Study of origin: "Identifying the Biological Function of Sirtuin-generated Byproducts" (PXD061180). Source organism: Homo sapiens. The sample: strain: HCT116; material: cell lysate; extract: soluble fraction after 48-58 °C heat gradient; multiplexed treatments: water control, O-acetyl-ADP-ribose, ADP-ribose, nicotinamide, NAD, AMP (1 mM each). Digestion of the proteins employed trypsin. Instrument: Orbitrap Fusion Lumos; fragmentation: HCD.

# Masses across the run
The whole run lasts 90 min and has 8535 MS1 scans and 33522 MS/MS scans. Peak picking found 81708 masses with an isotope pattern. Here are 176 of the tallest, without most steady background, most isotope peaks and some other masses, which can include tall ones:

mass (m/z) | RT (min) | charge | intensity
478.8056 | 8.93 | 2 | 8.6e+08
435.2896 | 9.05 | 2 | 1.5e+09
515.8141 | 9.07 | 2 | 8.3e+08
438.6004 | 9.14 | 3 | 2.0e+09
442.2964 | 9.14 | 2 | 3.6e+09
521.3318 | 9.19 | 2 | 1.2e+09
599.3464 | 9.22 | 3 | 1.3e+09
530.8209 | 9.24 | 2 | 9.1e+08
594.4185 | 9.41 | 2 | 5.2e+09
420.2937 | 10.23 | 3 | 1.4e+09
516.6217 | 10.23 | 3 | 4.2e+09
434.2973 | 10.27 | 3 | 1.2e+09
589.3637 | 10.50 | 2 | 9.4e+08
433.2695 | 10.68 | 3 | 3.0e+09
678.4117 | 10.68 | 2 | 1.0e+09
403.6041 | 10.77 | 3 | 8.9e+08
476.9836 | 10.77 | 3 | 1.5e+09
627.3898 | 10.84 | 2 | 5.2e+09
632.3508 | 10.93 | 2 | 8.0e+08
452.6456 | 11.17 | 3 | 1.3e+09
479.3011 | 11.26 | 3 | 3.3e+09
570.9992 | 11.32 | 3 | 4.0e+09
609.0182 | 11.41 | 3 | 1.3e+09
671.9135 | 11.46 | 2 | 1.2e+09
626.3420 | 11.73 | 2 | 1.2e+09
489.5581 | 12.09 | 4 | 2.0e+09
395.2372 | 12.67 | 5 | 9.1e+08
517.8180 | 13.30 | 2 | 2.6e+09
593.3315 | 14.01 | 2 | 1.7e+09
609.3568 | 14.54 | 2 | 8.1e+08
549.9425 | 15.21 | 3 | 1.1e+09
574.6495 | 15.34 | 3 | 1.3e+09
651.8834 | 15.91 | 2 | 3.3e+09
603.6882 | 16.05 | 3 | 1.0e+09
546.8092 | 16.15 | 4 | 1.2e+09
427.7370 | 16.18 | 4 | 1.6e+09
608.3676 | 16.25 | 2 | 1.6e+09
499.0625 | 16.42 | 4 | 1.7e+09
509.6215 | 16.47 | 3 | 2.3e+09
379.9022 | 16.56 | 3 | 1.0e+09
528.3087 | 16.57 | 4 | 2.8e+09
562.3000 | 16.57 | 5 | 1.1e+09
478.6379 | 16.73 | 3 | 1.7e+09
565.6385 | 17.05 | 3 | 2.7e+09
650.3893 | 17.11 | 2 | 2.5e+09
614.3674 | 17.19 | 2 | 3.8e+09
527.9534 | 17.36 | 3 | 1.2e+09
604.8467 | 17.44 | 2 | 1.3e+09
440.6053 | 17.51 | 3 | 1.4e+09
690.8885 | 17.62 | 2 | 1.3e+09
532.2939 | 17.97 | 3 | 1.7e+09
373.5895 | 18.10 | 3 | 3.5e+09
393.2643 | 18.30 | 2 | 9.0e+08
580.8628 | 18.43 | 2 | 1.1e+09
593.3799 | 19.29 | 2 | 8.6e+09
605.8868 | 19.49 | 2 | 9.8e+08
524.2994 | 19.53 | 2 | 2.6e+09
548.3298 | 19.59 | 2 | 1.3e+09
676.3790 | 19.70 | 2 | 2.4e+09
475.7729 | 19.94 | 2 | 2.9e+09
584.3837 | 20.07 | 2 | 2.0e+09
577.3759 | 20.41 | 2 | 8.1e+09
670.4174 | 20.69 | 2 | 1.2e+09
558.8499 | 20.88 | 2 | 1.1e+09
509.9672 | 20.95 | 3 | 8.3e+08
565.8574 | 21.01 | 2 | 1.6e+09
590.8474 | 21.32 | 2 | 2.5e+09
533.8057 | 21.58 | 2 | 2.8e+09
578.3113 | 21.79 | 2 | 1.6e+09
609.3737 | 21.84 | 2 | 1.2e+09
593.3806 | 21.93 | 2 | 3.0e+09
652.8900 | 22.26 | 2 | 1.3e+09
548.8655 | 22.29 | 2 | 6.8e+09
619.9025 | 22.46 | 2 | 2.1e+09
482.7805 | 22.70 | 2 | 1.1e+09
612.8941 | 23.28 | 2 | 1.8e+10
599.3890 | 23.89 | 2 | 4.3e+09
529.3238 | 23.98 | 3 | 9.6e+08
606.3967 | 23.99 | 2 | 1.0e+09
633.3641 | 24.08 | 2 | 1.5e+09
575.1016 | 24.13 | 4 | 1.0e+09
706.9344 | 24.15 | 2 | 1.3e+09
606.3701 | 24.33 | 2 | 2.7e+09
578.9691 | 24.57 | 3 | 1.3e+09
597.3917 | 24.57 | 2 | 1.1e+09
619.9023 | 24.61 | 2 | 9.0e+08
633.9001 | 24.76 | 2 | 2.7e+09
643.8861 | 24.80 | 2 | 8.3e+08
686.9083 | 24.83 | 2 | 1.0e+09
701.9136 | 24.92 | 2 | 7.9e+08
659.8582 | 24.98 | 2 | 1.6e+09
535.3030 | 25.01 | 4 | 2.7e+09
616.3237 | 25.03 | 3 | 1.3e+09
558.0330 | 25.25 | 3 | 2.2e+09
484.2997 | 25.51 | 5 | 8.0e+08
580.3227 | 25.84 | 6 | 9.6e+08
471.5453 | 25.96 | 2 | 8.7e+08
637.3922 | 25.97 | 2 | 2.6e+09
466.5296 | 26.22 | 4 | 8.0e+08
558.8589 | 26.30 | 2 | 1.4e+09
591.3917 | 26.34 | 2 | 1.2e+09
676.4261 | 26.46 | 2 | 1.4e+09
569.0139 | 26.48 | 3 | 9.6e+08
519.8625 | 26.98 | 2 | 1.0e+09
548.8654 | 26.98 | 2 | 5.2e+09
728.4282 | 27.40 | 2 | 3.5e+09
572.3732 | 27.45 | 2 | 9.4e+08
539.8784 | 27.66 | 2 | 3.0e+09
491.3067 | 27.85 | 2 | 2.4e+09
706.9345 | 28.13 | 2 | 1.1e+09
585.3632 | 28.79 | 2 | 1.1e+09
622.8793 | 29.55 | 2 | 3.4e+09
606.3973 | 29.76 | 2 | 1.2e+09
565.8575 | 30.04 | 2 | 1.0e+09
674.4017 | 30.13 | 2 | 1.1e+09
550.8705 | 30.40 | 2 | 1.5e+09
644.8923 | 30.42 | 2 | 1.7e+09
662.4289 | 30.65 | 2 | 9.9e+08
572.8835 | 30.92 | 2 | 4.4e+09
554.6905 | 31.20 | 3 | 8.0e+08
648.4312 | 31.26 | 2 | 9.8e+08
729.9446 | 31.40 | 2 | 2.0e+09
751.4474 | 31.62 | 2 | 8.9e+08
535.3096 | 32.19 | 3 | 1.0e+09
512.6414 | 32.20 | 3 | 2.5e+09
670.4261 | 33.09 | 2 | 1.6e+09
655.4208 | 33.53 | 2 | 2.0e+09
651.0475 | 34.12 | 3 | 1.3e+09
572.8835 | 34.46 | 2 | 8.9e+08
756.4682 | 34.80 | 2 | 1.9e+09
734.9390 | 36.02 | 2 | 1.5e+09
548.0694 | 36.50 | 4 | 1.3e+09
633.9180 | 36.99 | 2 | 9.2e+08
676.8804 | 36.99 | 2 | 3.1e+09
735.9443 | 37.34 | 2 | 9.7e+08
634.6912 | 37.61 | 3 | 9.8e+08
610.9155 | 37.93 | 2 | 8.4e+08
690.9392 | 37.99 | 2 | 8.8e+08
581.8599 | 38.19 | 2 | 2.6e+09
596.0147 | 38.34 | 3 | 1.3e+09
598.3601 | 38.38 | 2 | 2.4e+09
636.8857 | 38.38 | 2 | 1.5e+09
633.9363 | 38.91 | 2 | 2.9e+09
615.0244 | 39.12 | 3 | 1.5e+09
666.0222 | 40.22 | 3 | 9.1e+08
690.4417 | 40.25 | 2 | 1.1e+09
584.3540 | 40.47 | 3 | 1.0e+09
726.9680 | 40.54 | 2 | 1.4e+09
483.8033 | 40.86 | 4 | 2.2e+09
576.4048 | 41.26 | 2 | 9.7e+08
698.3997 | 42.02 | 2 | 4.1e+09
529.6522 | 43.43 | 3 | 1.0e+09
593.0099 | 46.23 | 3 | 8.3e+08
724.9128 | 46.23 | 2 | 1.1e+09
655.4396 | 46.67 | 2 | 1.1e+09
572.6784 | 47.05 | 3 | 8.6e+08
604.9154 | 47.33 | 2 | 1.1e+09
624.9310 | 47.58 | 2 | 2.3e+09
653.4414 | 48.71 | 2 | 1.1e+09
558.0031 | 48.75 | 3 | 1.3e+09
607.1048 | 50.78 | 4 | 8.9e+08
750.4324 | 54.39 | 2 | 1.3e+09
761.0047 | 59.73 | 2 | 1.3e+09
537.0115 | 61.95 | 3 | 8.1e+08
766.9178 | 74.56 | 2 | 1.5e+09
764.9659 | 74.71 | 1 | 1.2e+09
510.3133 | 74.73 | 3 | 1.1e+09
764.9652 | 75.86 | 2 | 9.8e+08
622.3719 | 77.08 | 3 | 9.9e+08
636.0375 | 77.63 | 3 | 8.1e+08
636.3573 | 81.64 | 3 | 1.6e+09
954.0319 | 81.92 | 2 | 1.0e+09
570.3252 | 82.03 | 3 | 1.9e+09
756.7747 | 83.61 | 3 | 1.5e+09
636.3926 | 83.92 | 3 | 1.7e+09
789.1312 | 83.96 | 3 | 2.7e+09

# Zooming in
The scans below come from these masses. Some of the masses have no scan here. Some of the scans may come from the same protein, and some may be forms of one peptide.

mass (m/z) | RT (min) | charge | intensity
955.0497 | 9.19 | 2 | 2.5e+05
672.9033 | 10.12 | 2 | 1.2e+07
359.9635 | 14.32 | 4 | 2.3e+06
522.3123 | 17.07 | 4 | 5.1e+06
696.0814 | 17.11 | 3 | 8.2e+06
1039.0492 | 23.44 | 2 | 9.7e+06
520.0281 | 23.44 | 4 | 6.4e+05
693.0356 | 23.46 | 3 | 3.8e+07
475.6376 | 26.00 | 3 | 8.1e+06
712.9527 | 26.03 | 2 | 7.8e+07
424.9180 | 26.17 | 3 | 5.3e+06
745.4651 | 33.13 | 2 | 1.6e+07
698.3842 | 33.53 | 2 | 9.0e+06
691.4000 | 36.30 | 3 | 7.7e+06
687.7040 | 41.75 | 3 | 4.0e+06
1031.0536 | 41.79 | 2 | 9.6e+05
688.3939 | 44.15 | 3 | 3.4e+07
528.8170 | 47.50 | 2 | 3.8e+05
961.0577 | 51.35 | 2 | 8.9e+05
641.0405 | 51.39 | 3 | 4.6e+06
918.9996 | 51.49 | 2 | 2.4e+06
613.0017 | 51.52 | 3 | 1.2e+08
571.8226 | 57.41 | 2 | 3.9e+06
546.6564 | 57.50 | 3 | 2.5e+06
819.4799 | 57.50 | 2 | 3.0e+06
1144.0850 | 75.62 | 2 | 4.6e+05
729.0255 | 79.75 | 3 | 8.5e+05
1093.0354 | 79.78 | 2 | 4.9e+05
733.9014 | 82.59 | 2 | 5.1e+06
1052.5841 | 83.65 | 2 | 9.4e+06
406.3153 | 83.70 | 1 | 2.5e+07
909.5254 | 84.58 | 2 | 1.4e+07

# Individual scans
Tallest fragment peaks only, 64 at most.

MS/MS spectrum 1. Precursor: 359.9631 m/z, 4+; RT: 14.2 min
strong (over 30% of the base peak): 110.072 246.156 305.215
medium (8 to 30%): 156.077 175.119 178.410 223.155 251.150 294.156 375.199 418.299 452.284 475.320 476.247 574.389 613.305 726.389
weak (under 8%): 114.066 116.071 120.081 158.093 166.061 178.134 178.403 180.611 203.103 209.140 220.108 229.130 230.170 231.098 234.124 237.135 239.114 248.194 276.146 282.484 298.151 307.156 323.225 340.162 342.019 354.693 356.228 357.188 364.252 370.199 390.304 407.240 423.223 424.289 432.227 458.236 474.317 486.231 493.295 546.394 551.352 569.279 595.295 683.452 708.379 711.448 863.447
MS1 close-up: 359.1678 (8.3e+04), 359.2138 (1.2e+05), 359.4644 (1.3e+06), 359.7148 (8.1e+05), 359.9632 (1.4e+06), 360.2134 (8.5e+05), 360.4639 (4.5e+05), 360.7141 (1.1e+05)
Peak assignments: y1 = 175.12 | y2 = 246.16 | y3 = 375.20 | y4 = 476.25 | y5 = 613.31 | y5 2+ = 307.16 | y6 = 726.39 | y7 = 863.45 | y7 2+ = 432.23 | b1 = 418.30 | b2 = 475.32 | b3 = 574.39 | b4 = 711.45 | b4 2+ = 356.23 | y1-NH3 = 158.09 | y2-NH3 = 229.13 | y3-H2O = 357.19 | y4-H2O = 458.24 | y5-H2O = 595.30 | y5-H2O 2+ = 298.15 | y6-H2O = 708.38 | y6-H2O 2+ = 354.69 | y7-H2O 2+ = 423.22 | a1 = 390.30 | a3 = 546.39 | a4 = 683.45 | internal-TE-CO = 203.10 | internal-VH-CO = 209.14 | internal-HL-CO = 223.16 | internal-TE = 231.10 | internal-VH = 237.14 | internal-HT = 239.11 | internal-HL = 251.15 | internal-GVH = 294.16 | internal-GVHL = 407.24 | imm. H = 110.07 | tag ion = 305.22
What it could be:
#1 (tmtpro)-LGVHLHTEAR	firm, 99%

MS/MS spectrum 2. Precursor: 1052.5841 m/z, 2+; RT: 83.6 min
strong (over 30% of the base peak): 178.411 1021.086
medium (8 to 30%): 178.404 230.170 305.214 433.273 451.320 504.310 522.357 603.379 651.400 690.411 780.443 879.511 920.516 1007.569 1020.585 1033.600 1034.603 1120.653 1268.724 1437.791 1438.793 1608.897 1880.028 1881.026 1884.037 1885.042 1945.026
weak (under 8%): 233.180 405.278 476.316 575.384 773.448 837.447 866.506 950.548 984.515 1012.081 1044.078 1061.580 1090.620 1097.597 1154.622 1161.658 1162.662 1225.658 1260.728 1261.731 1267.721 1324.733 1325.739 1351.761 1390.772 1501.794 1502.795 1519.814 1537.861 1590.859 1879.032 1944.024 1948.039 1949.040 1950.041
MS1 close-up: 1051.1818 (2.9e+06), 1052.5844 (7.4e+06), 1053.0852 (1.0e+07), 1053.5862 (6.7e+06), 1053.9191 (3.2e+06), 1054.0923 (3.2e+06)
Peak assignments: y1 = 451.32 | y2 = 522.36 | y3 = 651.40 | y4 = 780.44 | y5 = 879.51 | y6 = 950.55 | y7 = 1007.57 | y8 = 1120.65 | y9 = 1267.72 | y11 = 1501.79 | b1 = 433.27 | b2 = 504.31 | b3 = 603.38 | b4 = 690.41 | b5 = 837.45 | b6 = 984.52 | b7 = 1097.60 | b8 = 1154.62 | b9 = 1225.66 | b10 = 1324.73 | y11-CH4SO = 1437.79 | b5-CH4SO = 773.45 | b6-CH4SO = 920.52 | b7-CH4SO = 1033.60 | b8-CH4SO = 1090.62 | b9-CH4SO = 1161.66 | b10-CH4SO = 1260.73 | a1 = 405.28 | a2 = 476.32 | a3 = 575.38 | prec-CH4SO 2+ = 1020.59 | prec-NH3 2+ = 1044.08 | tag ion = 305.21 | b7-CH4SO 13C = 1034.60 | b9-CH4SO 13C = 1162.66 | b10-CH4SO 13C = 1261.73 | y9 13C = 1268.72 | y11 13C = 1502.80
What it could be:
#1 (tmtpro)-QAVSM(ox)FLGAVEEAK(tmtpro)	firm, 99%

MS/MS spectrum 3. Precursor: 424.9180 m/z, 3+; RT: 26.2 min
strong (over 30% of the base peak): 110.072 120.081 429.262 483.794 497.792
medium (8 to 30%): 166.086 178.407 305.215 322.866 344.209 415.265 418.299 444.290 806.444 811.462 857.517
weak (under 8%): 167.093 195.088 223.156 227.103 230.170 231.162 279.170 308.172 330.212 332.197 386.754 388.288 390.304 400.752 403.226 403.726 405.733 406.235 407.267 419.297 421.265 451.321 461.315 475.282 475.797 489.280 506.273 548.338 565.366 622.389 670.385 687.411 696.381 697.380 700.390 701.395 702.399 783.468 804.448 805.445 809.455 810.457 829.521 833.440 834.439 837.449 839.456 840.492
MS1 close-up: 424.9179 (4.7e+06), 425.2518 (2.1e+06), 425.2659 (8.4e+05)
Peak assignments: y1 = 166.09 | y2 = 279.17 | b1 = 461.32 | b1 2+ = 231.16 | b3 = 687.41 | b3 2+ = 344.21 | b4 2+ = 400.75 | b5 = 857.52 | b5 2+ = 429.26 | b6 2+ = 497.79 | b3-NH3 = 670.39 | b4-NH3 = 783.47 | b5-NH3 = 840.49 | b6-NH3 2+ = 489.28 | a5 = 829.52 | internal-GH-CO = 167.09 | internal-GH = 195.09 | internal-PE = 227.10 | internal-IGH = 308.17 | imm. H = 110.07 | imm. F = 120.08 | tag ion = 305.22
What it could be:
#1 (tmtpro)-RPEIGHIF	firm, 98%

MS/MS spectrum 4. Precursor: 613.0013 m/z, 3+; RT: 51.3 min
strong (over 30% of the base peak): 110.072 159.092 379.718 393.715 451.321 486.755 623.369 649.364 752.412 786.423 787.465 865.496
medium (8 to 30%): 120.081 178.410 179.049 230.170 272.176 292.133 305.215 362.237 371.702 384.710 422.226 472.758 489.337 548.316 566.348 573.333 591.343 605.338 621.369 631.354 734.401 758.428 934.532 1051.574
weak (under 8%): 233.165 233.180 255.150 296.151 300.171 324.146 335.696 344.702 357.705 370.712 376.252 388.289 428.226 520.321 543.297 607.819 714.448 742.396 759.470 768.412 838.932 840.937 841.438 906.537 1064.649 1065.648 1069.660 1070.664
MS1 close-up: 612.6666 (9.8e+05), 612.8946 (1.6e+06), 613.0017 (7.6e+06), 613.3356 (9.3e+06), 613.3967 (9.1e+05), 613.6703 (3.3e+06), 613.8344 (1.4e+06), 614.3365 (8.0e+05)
Peak assignments: y1 = 451.32 | y2 = 566.35 | y3 = 623.37 | y4 = 752.41 | y5 = 865.50 | y6 = 1051.57 | b1 = 362.24 | b2 = 548.32 | b3 = 649.36 | b4 = 786.42 | b4 2+ = 393.72 | b5 2+ = 486.76 | b6 2+ = 543.30 | b7 2+ = 607.82 | y4-H2O = 734.40 | b3-H2O = 631.35 | b4-H2O = 768.41 | b4-H2O 2+ = 384.71 | a2 = 520.32 | a3 = 621.37 | a4 = 758.43 | internal-WI-CO = 272.18 | internal-HW-CO = 296.15 | internal-WI = 300.17 | internal-HW = 324.15 | imm. H = 110.07 | imm. W = 159.09 | tag ion = 305.22
What it could be:
#1 (tmtpro)-GWTHWIEGDK(tmtpro)	firm, 99%

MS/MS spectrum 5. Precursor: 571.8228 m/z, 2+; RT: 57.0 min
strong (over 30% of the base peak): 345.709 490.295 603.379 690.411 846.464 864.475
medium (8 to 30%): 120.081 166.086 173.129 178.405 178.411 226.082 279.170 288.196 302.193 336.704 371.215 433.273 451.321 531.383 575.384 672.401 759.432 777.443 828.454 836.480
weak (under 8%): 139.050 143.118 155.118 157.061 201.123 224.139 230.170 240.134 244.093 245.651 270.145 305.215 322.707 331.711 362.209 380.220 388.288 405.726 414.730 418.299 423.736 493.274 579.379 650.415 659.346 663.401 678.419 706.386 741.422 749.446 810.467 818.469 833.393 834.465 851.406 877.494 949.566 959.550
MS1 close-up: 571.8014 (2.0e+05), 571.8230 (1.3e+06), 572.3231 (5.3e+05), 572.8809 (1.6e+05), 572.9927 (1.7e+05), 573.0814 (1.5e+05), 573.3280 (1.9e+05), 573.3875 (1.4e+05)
Peak assignments: y1 = 166.09 | y2 = 279.17 | b1 = 433.27 | b2 = 490.30 | b3 = 603.38 | b4 = 690.41 | b5 = 777.44 | b6 = 864.48 | b4-H2O = 672.40 | b5-H2O = 759.43 | b6-H2O = 846.46 | b7-H2O = 959.55 | a3 = 575.38 | a5 = 749.45 | a6 = 836.48 | internal-LS-CO = 173.13 | internal-LS = 201.12 | imm. F = 120.08 | tag ion = 305.22
What it could be:
#1 (tmtpro)-QGLSSSIF	firm, 99%

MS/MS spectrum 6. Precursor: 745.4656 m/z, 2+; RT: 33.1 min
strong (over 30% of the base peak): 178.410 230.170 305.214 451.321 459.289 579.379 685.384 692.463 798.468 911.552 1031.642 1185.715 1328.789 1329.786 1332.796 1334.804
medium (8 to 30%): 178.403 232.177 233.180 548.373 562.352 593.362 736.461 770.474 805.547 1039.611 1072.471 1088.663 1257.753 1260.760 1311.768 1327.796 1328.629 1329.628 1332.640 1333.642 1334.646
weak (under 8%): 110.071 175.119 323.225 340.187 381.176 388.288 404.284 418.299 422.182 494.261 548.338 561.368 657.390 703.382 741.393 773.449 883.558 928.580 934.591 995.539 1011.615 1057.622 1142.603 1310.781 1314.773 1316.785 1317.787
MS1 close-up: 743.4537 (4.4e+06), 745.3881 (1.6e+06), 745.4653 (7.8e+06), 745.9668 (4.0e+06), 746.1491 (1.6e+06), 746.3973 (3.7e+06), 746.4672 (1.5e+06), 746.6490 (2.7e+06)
Peak assignments: y1 = 451.32 | y2 = 579.38 | y3 = 692.46 | y4 = 805.55 | y5 = 934.59 | y6 = 1031.64 | y7 = 1088.66 | b2 = 459.29 | b4 = 685.38 | b5 = 798.47 | b6 = 911.55 | b7 = 1039.61 | y2-H2O = 561.37 | y2-NH3 = 562.35 | a4 = 657.39 | a5 = 770.47 | a6 = 883.56 | a7 = 1011.62 | prec-H2O 2+ = 736.46 | internal-PEL = 340.19 | tag ion = 305.21
What it could be:
#1 (tmtpro)-PGPELIQK(tmtpro)	firm, 99%

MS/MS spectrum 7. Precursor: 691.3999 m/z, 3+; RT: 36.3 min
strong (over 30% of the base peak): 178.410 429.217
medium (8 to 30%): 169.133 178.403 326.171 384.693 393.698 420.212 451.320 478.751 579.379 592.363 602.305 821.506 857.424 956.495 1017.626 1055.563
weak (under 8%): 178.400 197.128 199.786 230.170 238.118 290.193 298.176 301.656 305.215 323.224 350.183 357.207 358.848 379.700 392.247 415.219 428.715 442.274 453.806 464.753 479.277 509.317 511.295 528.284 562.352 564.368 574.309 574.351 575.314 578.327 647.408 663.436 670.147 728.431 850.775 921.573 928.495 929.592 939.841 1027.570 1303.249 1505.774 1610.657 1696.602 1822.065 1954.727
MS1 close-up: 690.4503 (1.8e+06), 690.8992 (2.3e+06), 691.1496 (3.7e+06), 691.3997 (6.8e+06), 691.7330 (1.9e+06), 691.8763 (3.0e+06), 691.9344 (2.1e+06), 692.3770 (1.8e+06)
Peak assignments: y1 = 451.32 | y2 = 579.38 | y2 2+ = 290.19 | y4 = 821.51 | y6 = 1017.63 | y6 2+ = 509.32 | b1 = 442.27 | b2 = 602.31 | b2 2+ = 301.66 | b3 2+ = 350.18 | b4 2+ = 393.70 | b5 = 857.42 | b5 2+ = 429.22 | b6 = 956.50 | b6 2+ = 478.75 | b7 = 1055.56 | b7 2+ = 528.28 | y2-NH3 = 562.35 | b4-H2O 2+ = 384.69 | b5-H2O 2+ = 420.21 | a2 = 574.31 | a6 = 928.50 | a7 = 1027.57 | internal-VP-CO = 169.13 | internal-VP = 197.13 | internal-PVE = 326.17 | tag ion = 305.22
What it could be:
#1 (tmtpro)-HC(cam)PSAVVPVELQK(tmtpro)	firm, 99%

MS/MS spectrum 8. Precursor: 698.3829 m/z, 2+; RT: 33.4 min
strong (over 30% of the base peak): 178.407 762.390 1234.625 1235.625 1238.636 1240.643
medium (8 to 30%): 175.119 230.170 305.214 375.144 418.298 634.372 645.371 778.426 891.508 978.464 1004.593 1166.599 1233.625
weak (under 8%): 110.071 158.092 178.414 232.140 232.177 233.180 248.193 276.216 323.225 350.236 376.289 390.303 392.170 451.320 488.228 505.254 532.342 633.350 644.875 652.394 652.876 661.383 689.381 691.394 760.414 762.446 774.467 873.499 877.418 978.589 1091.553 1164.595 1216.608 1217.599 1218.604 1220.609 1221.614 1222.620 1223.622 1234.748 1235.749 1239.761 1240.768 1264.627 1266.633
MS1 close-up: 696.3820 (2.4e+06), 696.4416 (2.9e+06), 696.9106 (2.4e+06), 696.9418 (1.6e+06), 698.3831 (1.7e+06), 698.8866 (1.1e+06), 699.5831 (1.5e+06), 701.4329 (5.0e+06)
Peak assignments: y1 = 175.12 | y2 = 232.14 | y3 = 392.17 | y4 = 505.25 | y7 = 762.39 | y8 = 877.42 | y9 = 978.46 | b1 = 418.30 | b3 = 634.37 | b4 = 691.39 | b5 = 778.43 | b6 = 891.51 | b7 = 1004.59 | y1-NH3 = 158.09 | y3-NH3 = 375.14 | y4-NH3 = 488.23 | b5-H2O = 760.41 | b6-H2O = 873.50 | a1 = 390.30 | prec-H2O 2+ = 689.38 | tag ion = 305.21
What it could be:
#1 (tmtpro)-LTDGSILC(cam)GR	firm, 99%

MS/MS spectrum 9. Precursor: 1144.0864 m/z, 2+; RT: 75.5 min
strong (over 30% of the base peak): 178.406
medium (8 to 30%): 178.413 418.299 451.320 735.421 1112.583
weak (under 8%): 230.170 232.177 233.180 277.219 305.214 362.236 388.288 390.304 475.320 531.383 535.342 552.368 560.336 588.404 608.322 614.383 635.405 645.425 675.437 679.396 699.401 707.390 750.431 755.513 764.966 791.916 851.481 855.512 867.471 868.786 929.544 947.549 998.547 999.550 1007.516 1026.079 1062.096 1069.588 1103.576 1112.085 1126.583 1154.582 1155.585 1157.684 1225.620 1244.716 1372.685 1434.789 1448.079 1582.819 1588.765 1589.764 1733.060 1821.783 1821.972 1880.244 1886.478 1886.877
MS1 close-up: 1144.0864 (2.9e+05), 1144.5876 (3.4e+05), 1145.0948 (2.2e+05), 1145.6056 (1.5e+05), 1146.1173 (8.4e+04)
Peak assignments: y1 = 451.32 | y2 = 552.37 | y3 = 699.40 | b1 = 418.30 | b2 = 531.38 | b3 = 645.43 | b6 = 1007.52 | b7 = 1154.58 | b8 = 1225.62 | b9 = 1372.69 | b11 = 1588.77 | y2-NH3 = 535.34 | y3-CH4SO = 635.41 | y4-CH4SO = 750.43 | y5-CH4SO = 851.48 | y6-CH4SO = 998.55 | y7-CH4SO = 1069.59 | a1 = 390.30 | a7 = 1126.58 | prec-CH4SO 2+ = 1112.09 | tag ion = 305.21
What it could be:
#1 (tmtpro)-LLNC(cam)SDFAFTDM(ox)TK(tmtpro)	firm, 99%

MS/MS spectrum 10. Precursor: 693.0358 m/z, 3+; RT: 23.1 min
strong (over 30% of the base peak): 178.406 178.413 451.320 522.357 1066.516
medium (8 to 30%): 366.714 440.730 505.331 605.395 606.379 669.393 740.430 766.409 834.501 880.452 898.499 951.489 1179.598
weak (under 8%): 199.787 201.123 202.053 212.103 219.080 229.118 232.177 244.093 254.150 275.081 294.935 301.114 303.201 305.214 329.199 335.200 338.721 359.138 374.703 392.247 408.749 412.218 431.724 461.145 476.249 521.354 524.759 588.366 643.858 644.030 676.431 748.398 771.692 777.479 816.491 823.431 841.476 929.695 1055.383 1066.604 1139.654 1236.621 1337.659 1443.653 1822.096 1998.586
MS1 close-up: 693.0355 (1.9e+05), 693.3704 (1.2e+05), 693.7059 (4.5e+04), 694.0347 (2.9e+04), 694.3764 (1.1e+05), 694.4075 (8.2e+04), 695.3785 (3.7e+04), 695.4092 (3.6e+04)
Peak assignments: y1 = 451.32 | y2 = 522.36 | y3 = 669.39 | y3 2+ = 335.20 | y4 = 740.43 | y5 = 841.48 | y6 = 898.50 | b1 = 392.25 | b2 = 505.33 | b3 = 606.38 | b4 = 766.41 | b5 = 823.43 | b6 = 880.45 | b7 = 951.49 | b8 = 1066.52 | b9 = 1179.60 | b10 = 1236.62 | b11 = 1337.66 | y3-CH4SO = 605.40 | y3-CH4SO 2+ = 303.20 | y4-CH4SO = 676.43 | y5-CH4SO = 777.48 | y6-CH4SO = 834.50 | b3-H2O = 588.37 | b4-H2O = 748.40 | internal-DI-CO = 201.12 | internal-AM(ox) = 219.08 | internal-DI = 229.12 | internal-GAD = 244.09 | internal-C(cam)GG = 275.08 | internal-GGAD = 301.11 | tag ion = 305.21
What it could be:
#1 (tmtpro)-SLTC(cam)GGADIGTAM(ox)AK(tmtpro)	firm, 99%

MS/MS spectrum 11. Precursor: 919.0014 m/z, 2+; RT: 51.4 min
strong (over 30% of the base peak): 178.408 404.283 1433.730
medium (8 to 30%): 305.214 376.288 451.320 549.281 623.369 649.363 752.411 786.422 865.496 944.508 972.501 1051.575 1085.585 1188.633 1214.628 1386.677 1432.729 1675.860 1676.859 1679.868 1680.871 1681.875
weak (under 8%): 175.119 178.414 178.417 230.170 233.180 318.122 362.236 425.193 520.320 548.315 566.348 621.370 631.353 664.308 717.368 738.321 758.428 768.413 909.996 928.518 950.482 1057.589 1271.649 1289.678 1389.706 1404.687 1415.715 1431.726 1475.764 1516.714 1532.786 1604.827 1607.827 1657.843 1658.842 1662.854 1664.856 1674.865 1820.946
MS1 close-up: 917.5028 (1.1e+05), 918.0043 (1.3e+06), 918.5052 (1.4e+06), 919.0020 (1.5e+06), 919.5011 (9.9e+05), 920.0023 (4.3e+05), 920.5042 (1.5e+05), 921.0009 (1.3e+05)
The same neutral mass as scan 4, at another charge and at about the same time. Recurring here: scan 4's b3, b4, y1, y2, y3, y4, y5 and y6.
Peak assignments: y1 = 451.32 | y2 = 566.35 | y3 = 623.37 | y4 = 752.41 | y5 = 865.50 | y6 = 1051.58 | y7 = 1188.63 | y8 = 1289.68 | y9 = 1475.76 | b1 = 362.24 | b2 = 548.32 | b3 = 649.36 | b4 = 786.42 | b5 = 972.50 | b6 = 1085.59 | b7 = 1214.63 | b8 = 1271.65 | b9 = 1386.68 | b3-H2O = 631.35 | b4-H2O = 768.41 | a2 = 520.32 | a3 = 621.37 | a4 = 758.43 | a5 = 944.51 | a6 = 1057.59 | prec-H2O 2+ = 910.00 | internal-WTH = 425.19 | tag ion = 305.21
What it could be:
#1 (tmtpro)-GWTHWIEGDK(tmtpro)	firm, 99%

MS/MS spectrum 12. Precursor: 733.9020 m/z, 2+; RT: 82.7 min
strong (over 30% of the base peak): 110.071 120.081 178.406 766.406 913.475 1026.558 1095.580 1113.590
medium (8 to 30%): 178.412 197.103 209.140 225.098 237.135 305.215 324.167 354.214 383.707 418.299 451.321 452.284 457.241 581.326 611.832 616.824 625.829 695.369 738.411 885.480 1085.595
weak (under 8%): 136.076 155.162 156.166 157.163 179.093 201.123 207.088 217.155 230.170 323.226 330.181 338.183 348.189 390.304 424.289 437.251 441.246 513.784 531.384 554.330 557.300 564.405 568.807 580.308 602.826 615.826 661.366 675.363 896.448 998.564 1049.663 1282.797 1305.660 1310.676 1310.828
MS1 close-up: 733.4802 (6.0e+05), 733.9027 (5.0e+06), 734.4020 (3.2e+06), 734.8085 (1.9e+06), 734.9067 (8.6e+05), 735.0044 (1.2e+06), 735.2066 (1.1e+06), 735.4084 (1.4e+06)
Peak assignments: y2 = 217.16 | y3 = 354.21 | y4 = 441.25 | y5 = 554.33 | b1 = 452.28 | b2 = 581.33 | b3 = 695.37 | b4 = 766.41 | b5 = 913.48 | b6 = 1026.56 | b7 = 1113.59 | b8 2+ = 625.83 | b9 2+ = 675.36 | b5-NH3 = 896.45 | b7-H2O = 1095.58 | b8-H2O 2+ = 616.82 | a1 = 424.29 | a4 = 738.41 | a5 = 885.48 | a6 = 998.56 | a7 = 1085.60 | internal-SH-CO = 197.10 | internal-LS = 201.12 | internal-SH-H2O = 207.09 | internal-HV-CO = 209.14 | internal-SH = 225.10 | internal-HV = 237.14 | internal-SHV = 324.17 | internal-FLS-H2O = 330.18 | internal-LSH = 338.18 | internal-FLS = 348.19 | internal-LSHV = 437.25 | imm. H = 110.07 | imm. F = 120.08 | tag ion = 305.22
What it could be:
#1 (tmtpro)-FENAFLSHVV	firm, 99%

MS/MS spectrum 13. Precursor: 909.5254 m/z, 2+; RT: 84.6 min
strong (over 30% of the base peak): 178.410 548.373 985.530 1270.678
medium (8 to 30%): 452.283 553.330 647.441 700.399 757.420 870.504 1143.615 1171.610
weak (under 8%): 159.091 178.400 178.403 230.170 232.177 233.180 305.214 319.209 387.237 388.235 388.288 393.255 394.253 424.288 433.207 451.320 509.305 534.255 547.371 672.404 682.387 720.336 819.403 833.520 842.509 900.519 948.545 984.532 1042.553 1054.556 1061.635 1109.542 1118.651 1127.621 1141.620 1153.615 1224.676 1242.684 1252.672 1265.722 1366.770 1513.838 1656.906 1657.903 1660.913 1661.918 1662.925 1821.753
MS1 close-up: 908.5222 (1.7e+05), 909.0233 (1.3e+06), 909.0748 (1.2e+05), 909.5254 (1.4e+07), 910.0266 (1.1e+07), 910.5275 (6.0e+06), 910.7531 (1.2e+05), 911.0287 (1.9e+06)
Peak assignments: y1 = 451.32 | y2 = 548.37 | y3 = 647.44 | y4 = 833.52 | y5 = 948.55 | y6 = 1061.64 | y7 = 1118.65 | y8 = 1265.72 | y9 = 1366.77 | b1 = 452.28 | b2 = 553.33 | b3 = 700.40 | b4 = 757.42 | b5 = 870.50 | b6 = 985.53 | b7 = 1171.61 | b8 = 1270.68 | b3-H2O = 682.39 | b8-H2O = 1252.67 | a1 = 424.29 | a3 = 672.40 | a5 = 842.51 | a7 = 1143.62 | a8 = 1242.68 | prec-H2O 2+ = 900.52 | internal-FGLD = 433.21 | imm. W = 159.09 | tag ion = 305.21
What it could be:
#1 (tmtpro)-FTFGLDWVPK(tmtpro)	firm, 99%

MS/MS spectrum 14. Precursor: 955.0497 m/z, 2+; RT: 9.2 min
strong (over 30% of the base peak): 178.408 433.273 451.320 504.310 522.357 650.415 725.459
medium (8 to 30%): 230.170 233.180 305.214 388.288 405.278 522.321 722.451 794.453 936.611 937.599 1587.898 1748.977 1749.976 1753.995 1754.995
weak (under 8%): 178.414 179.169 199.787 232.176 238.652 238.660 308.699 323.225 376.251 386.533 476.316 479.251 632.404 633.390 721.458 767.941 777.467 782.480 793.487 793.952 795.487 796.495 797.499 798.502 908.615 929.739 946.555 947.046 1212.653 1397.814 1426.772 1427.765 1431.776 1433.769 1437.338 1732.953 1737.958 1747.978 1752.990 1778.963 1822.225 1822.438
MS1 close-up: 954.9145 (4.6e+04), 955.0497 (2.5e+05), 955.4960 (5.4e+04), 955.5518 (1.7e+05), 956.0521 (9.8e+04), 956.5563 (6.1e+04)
Peak assignments: none made
What it could be: not identified

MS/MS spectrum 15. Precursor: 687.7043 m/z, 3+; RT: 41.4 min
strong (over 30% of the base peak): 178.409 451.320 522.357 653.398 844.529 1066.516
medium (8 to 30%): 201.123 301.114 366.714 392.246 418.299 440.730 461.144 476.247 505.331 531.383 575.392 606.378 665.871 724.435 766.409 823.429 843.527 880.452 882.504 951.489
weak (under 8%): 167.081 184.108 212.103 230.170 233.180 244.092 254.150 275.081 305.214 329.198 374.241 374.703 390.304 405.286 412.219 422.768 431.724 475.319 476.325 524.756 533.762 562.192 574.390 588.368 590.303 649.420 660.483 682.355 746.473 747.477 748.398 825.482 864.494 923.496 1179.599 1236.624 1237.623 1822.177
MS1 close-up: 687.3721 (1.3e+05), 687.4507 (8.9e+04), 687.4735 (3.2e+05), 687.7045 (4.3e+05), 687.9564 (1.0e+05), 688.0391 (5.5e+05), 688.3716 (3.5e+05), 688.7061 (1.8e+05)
Against scan 10, the neutral mass is about 15.99 Da lighter. Shared peaks include scan 10's b5, b6, b7, b8, b9, b10, y1 and y2. Moved by the same mass: scan 10's y3 to 653.40, y4 to 724.44, y5 to 825.48, y6 to 882.50.
Peak assignments: y1 = 451.32 | y2 = 522.36 | y3 = 653.40 | y4 = 724.44 | y5 = 825.48 | y6 = 882.50 | b1 = 392.25 | b2 = 505.33 | b3 = 606.38 | b4 = 766.41 | b5 = 823.43 | b6 = 880.45 | b7 = 951.49 | b8 = 1066.52 | b9 = 1179.60 | b10 = 1236.62 | y6-H2O = 864.49 | b3-H2O = 588.37 | b4-H2O = 748.40 | a7 = 923.50 | internal-GAD = 244.09 | internal-C(cam)GG = 275.08 | internal-GGAD = 301.11 | tag ion = 305.21 | b10 13C = 1237.62
What it could be:
#1 (tmtpro)-SLTC(cam)GGADIGTAMAK(tmtpro)	firm, 99%

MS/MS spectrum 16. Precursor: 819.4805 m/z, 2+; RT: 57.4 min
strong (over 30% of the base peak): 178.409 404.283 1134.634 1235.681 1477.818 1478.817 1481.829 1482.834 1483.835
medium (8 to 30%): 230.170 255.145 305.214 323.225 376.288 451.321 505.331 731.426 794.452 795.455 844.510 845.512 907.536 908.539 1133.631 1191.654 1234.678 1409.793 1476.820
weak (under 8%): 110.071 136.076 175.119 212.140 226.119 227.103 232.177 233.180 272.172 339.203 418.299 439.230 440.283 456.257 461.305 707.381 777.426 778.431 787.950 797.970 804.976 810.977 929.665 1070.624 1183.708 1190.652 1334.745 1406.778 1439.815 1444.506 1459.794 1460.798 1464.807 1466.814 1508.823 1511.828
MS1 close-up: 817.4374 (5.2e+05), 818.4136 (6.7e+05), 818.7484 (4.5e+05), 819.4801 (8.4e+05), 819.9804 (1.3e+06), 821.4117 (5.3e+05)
Peak assignments: y1 = 175.12 | y2 = 272.17 | y4 = 456.26 | y8 = 794.45 | y9 = 907.54 | y11 = 1133.63 | y12 = 1234.68 | b1 = 404.28 | b2 = 505.33 | b4 = 731.43 | b5 = 844.51 | y2-NH3 = 255.15 | y4-NH3 = 439.23 | y8-NH3 = 777.43 | a1 = 376.29 | internal-PAG = 226.12 | internal-IPAG = 339.20 | tag ion = 305.21
What it could be:
#1 (tmtpro)-VTPEIPAGLPSPR	firm, 99%

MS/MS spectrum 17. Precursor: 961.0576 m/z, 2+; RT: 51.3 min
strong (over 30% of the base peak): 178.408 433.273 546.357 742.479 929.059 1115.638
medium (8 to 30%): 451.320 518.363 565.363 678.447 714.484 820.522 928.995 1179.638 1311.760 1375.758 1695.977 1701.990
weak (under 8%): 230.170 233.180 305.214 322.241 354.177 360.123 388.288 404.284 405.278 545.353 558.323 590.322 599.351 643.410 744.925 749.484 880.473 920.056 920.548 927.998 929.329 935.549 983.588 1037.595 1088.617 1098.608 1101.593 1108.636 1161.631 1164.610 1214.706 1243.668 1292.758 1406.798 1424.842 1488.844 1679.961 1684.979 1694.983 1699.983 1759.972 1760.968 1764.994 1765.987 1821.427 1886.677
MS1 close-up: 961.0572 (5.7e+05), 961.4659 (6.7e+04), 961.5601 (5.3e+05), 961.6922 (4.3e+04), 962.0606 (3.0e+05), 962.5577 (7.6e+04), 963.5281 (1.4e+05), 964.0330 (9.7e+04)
Peak assignments: y1 = 451.32 | y2 = 565.36 | y3 = 678.45 | y4 = 749.48 | y5 = 820.52 | y6 = 935.55 | y8 = 1179.64 | y8 2+ = 590.32 | y10 = 1375.76 | y11 = 1488.84 | y11 2+ = 744.93 | b1 = 433.27 | b2 = 546.36 | b3 = 643.41 | b4 = 742.48 | b7 = 1101.59 | b9 = 1243.67 | y8-CH4SO = 1115.64 | y8-H2O = 1161.63 | y8-CH4SO 2+ = 558.32 | y9-CH4SO = 1214.71 | y10-CH4SO = 1311.76 | y11-CH4SO = 1424.84 | b7-CH4SO = 1037.60 | b8-CH4SO = 1108.64 | b10-CH4SO = 1292.76 | b11-CH4SO = 1406.80 | a1 = 405.28 | a2 = 518.36 | a4 = 714.48 | prec-CH4SO 2+ = 929.06 | internal-PM(ox)D = 360.12 | tag ion = 305.21
What it could be:
#1 (tmtpro)-QLPVPM(ox)DAALNK(tmtpro)	firm, 98%

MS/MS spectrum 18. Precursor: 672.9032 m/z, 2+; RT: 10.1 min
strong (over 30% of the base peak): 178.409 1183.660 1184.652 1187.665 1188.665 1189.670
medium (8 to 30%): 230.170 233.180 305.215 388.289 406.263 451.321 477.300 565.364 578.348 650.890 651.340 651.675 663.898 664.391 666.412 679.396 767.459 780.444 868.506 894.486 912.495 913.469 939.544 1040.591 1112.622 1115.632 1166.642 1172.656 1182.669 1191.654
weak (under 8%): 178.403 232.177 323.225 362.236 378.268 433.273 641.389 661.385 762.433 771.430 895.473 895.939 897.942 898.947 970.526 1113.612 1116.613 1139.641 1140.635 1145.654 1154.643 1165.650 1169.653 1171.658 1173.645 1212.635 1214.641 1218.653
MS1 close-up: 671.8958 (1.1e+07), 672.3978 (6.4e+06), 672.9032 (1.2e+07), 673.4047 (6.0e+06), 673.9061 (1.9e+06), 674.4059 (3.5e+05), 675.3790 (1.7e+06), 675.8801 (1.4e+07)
Peak assignments: y1 = 451.32 | y2 = 565.36 | y3 = 666.41 | y4 = 767.46 | y5 = 868.51 | y6 = 939.54 | b1 = 406.26 | b2 = 477.30 | b3 = 578.35 | b4 = 679.40 | b5 = 780.44 | b6 = 894.49 | b4-H2O = 661.39 | b5-H2O = 762.43 | a1 = 378.27 | prec-H2O 2+ = 663.90 | prec-NH3 2+ = 664.39 | tag ion = 305.22
What it could be:
#1 (tmtpro)-TATTTNK(tmtpro)	tentative, 40%
#2 (tmtpro)-ATTTTNK(tmtpro)	speculative, 30%
#3 another sequence or form	speculative, 30%
Two adjacent residues could be the other way round.

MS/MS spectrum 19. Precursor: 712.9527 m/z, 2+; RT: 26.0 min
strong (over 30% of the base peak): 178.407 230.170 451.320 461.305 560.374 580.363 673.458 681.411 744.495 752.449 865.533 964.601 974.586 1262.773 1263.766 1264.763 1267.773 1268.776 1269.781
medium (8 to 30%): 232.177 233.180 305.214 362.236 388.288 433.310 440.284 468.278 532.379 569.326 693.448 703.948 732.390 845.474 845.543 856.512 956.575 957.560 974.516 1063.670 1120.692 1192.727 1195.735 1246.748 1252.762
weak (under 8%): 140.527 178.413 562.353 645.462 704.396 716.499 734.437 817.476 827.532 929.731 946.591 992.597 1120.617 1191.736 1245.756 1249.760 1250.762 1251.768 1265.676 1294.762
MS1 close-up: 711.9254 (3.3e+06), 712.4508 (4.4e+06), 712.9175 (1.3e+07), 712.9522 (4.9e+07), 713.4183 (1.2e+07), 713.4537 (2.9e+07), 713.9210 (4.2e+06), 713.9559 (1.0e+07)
Peak assignments: y1 = 451.32 | y4 = 752.45 | y5 = 865.53 | y6 = 964.60 | y7 = 1063.67 | b1 = 362.24 | b2 = 461.31 | b3 = 560.37 | b4 = 673.46 | b7 = 974.59 | y4-H2O = 734.44 | y6-H2O = 946.59 | b7-H2O = 956.58 | a2 = 433.31 | a3 = 532.38 | a4 = 645.46 | prec-H2O 2+ = 703.95 | tag ion = 305.21
What it could be:
#1 (tmtpro)-GVVLDSVK(tmtpro)	good, 95%

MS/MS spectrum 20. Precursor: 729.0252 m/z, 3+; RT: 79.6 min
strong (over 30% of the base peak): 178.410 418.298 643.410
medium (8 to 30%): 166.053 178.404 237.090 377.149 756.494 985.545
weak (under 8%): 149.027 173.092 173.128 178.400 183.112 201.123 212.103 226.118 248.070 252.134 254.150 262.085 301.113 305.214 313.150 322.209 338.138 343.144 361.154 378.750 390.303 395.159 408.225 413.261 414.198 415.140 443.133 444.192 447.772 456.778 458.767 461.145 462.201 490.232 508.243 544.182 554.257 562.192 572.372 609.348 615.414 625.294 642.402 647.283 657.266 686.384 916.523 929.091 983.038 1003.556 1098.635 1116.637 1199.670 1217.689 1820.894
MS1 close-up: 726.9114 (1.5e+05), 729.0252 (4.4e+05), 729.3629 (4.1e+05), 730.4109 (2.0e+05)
Peak assignments: y1 = 166.05 | y2 = 237.09 | y3 = 338.14 | y4 = 395.16 | y5 = 508.24 | b1 = 418.30 | b3 = 572.37 | b4 = 643.41 | b5 = 756.49 | b6 = 916.52 | b7 = 1003.56 | b8 = 1116.64 | b9 = 1217.69 | y2-CH4SO = 173.09 | y4-H2O = 377.15 | y5-H2O = 490.23 | b7-H2O = 985.55 | b8-H2O = 1098.64 | b9-H2O = 1199.67 | a1 = 390.30 | a4 = 615.41 | internal-SL-CO = 173.13 | internal-SL-H2O = 183.11 | internal-SL = 201.12 | internal-PGA = 226.12 | internal-C(cam)S = 248.07 | internal-TC(cam) = 262.09 | internal-GGAD = 301.11 | internal-IC(cam)S-H2O = 343.14 | internal-IC(cam)S = 361.15 | internal-C(cam)SLT = 462.20 | tag ion = 305.21
What it could be:
#1 (tmtpro)-LPGAIC(cam)SLTC(cam)GGADIGTAM(ox)	firm, 99%

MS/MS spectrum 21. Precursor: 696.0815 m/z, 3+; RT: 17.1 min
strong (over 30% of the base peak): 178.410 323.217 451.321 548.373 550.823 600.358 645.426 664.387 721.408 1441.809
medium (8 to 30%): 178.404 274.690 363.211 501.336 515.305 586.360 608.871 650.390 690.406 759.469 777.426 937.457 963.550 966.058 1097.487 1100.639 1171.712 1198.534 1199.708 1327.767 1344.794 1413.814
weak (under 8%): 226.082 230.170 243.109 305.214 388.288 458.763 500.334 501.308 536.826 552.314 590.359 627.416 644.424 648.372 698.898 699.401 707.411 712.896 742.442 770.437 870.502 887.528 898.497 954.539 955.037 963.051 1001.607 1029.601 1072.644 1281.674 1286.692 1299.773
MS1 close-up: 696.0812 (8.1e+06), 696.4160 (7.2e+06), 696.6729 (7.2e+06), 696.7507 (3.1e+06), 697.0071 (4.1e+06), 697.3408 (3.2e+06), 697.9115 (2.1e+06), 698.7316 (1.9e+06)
Peak assignments: y1 = 451.32 | y2 = 548.37 | y2 2+ = 274.69 | y3 = 645.43 | y3 2+ = 323.22 | y4 = 759.47 | y5 = 887.53 | b2 = 590.36 | b5 2+ = 458.76 | b6 = 1029.60 | b6 2+ = 515.31 | b7 = 1100.64 | b7 2+ = 550.82 | b8 = 1199.71 | b8 2+ = 600.36 | b9 = 1327.77 | b9 2+ = 664.39 | b10 = 1441.81 | b10 2+ = 721.41 | y3-H2O = 627.42 | y4-NH3 = 742.44 | y5-NH3 = 870.50 | b10-NH3 2+ = 712.90 | a6 = 1001.61 | a7 = 1072.64 | a8 = 1171.71 | a9 = 1299.77 | a10 = 1413.81 | prec-NH3 3+ = 690.41 | internal-QN = 243.11 | tag ion = 305.21
What it could be:
#1 (tmtpro)-REPQTLAVQNPPK(tmtpro)	firm, 99%

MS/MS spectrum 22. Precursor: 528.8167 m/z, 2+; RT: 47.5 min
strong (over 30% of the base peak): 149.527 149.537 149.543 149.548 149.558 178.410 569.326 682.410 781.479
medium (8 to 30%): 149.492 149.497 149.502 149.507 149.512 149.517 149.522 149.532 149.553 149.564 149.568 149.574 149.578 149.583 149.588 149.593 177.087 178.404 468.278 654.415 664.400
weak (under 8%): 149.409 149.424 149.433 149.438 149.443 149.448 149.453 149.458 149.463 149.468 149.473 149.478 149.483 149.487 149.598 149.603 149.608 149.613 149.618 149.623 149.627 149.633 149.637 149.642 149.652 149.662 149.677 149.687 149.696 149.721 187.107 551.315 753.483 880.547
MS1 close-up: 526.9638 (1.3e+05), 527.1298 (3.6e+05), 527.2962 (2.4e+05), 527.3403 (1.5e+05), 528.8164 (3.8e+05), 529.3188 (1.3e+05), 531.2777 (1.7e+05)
Peak assignments: y2 = 177.09 | b1 = 468.28 | b2 = 569.33 | b3 = 682.41 | b4 = 781.48 | b5 = 880.55 | b2-H2O = 551.32 | b3-H2O = 664.40 | a3 = 654.42 | a4 = 753.48
What it could be:
#1 (tmtpro)-YTIVVSA	good, 95%

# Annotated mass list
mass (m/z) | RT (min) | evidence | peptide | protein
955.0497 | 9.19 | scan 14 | not assigned | -
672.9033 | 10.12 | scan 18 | (tmtpro)-TATTTNK(tmtpro) (only a guess) | -
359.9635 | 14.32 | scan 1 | (tmtpro)-LGVHLHTEAR | TNFSF9
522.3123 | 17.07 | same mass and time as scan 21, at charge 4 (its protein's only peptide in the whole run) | (tmtpro)-REPQTLAVQNPPK(tmtpro) | ERICH1 (rests on one peptide)
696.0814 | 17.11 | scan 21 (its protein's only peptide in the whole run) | (tmtpro)-REPQTLAVQNPPK(tmtpro) | ERICH1 (rests on one peptide)
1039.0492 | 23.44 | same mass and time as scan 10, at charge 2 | (tmtpro)-SLTC(cam)GGADIGTAM(ox)AK(tmtpro) | ALDH7A1
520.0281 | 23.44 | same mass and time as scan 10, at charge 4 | (tmtpro)-SLTC(cam)GGADIGTAM(ox)AK(tmtpro) | ALDH7A1
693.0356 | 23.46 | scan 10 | (tmtpro)-SLTC(cam)GGADIGTAM(ox)AK(tmtpro) | ALDH7A1
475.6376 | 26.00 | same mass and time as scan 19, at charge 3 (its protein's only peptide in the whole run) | (tmtpro)-GVVLDSVK(tmtpro) | REP15 (rests on one peptide)
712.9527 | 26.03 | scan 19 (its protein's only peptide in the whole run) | (tmtpro)-GVVLDSVK(tmtpro) | REP15 (rests on one peptide)
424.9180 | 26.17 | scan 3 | (tmtpro)-RPEIGHIF | VPS33B
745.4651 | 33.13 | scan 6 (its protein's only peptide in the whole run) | (tmtpro)-PGPELIQK(tmtpro) | QTRT1 (rests on one peptide)
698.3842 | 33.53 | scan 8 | (tmtpro)-LTDGSILC(cam)GR | USP5
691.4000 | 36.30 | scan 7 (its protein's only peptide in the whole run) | (tmtpro)-HC(cam)PSAVVPVELQK(tmtpro) | FAM120A (rests on one peptide)
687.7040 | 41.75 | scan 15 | (tmtpro)-SLTC(cam)GGADIGTAMAK(tmtpro) | ALDH7A1
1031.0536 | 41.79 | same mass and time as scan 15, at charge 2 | (tmtpro)-SLTC(cam)GGADIGTAMAK(tmtpro) | ALDH7A1
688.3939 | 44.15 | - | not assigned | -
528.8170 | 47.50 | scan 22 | (tmtpro)-YTIVVSA | ATP5F1A
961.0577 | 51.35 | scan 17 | (tmtpro)-QLPVPM(ox)DAALNK(tmtpro) | USP5
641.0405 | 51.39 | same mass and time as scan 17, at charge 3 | (tmtpro)-QLPVPM(ox)DAALNK(tmtpro) | USP5
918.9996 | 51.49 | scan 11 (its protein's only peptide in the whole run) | (tmtpro)-GWTHWIEGDK(tmtpro) | RBP7 (rests on one peptide)
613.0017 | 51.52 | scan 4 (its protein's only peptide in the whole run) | (tmtpro)-GWTHWIEGDK(tmtpro) | RBP7 (rests on one peptide)
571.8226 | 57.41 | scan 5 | (tmtpro)-QGLSSSIF | ALDH7A1
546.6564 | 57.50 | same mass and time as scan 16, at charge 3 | (tmtpro)-VTPEIPAGLPSPR | TNFSF9
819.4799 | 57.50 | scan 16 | (tmtpro)-VTPEIPAGLPSPR | TNFSF9
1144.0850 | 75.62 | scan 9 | (tmtpro)-LLNC(cam)SDFAFTDM(ox)TK(tmtpro) | VPS33B
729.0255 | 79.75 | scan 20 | (tmtpro)-LPGAIC(cam)SLTC(cam)GGADIGTAM(ox) | ALDH7A1
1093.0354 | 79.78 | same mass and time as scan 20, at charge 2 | (tmtpro)-LPGAIC(cam)SLTC(cam)GGADIGTAM(ox) | ALDH7A1
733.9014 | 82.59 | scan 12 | (tmtpro)-FENAFLSHVV | ATP5F1A
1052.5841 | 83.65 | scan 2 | (tmtpro)-QAVSM(ox)FLGAVEEAK(tmtpro) | ALDH7A1
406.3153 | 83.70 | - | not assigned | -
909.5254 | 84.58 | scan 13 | (tmtpro)-FTFGLDWVPK(tmtpro) | USP5 (or a close relative)

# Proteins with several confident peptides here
- Scans 1 and 16: 2 peptides of Tumor necrosis factor ligand superfamily member 9 (TNFSF9, P41273). These scans cover residues 212-221 and 240-252 of its 254 residues.
- Scans 2, 5, 10, 15 and 20: 4 peptides of Alpha-aminoadipic semialdehyde dehydrogenase (ALDH7A1, P49419). These scans cover residues 243-263, 376-389 and 453-460 of its 539 residues.
- Scans 3 and 9: 2 peptides of Vacuolar protein sorting-associated protein 33B (VPS33B, Q9H267). These scans cover residues 222-229 and 543-556 of its 617 residues.
- Scans 8, 13 and 17: 3 peptides of Ubiquitin carboxyl-terminal hydrolase 5 (USP5, P45974). These scans cover residues 212-221, 488-499 and 576-585 of its 858 residues. 1 of the peptides could also come from a close relative.
- Scans 12 and 22: 2 peptides of ATP synthase F(1) complex subunit alpha, mitochondrial (ATP5F1A, P25705). These scans cover residues 271-277 and 507-516 of its 553 residues.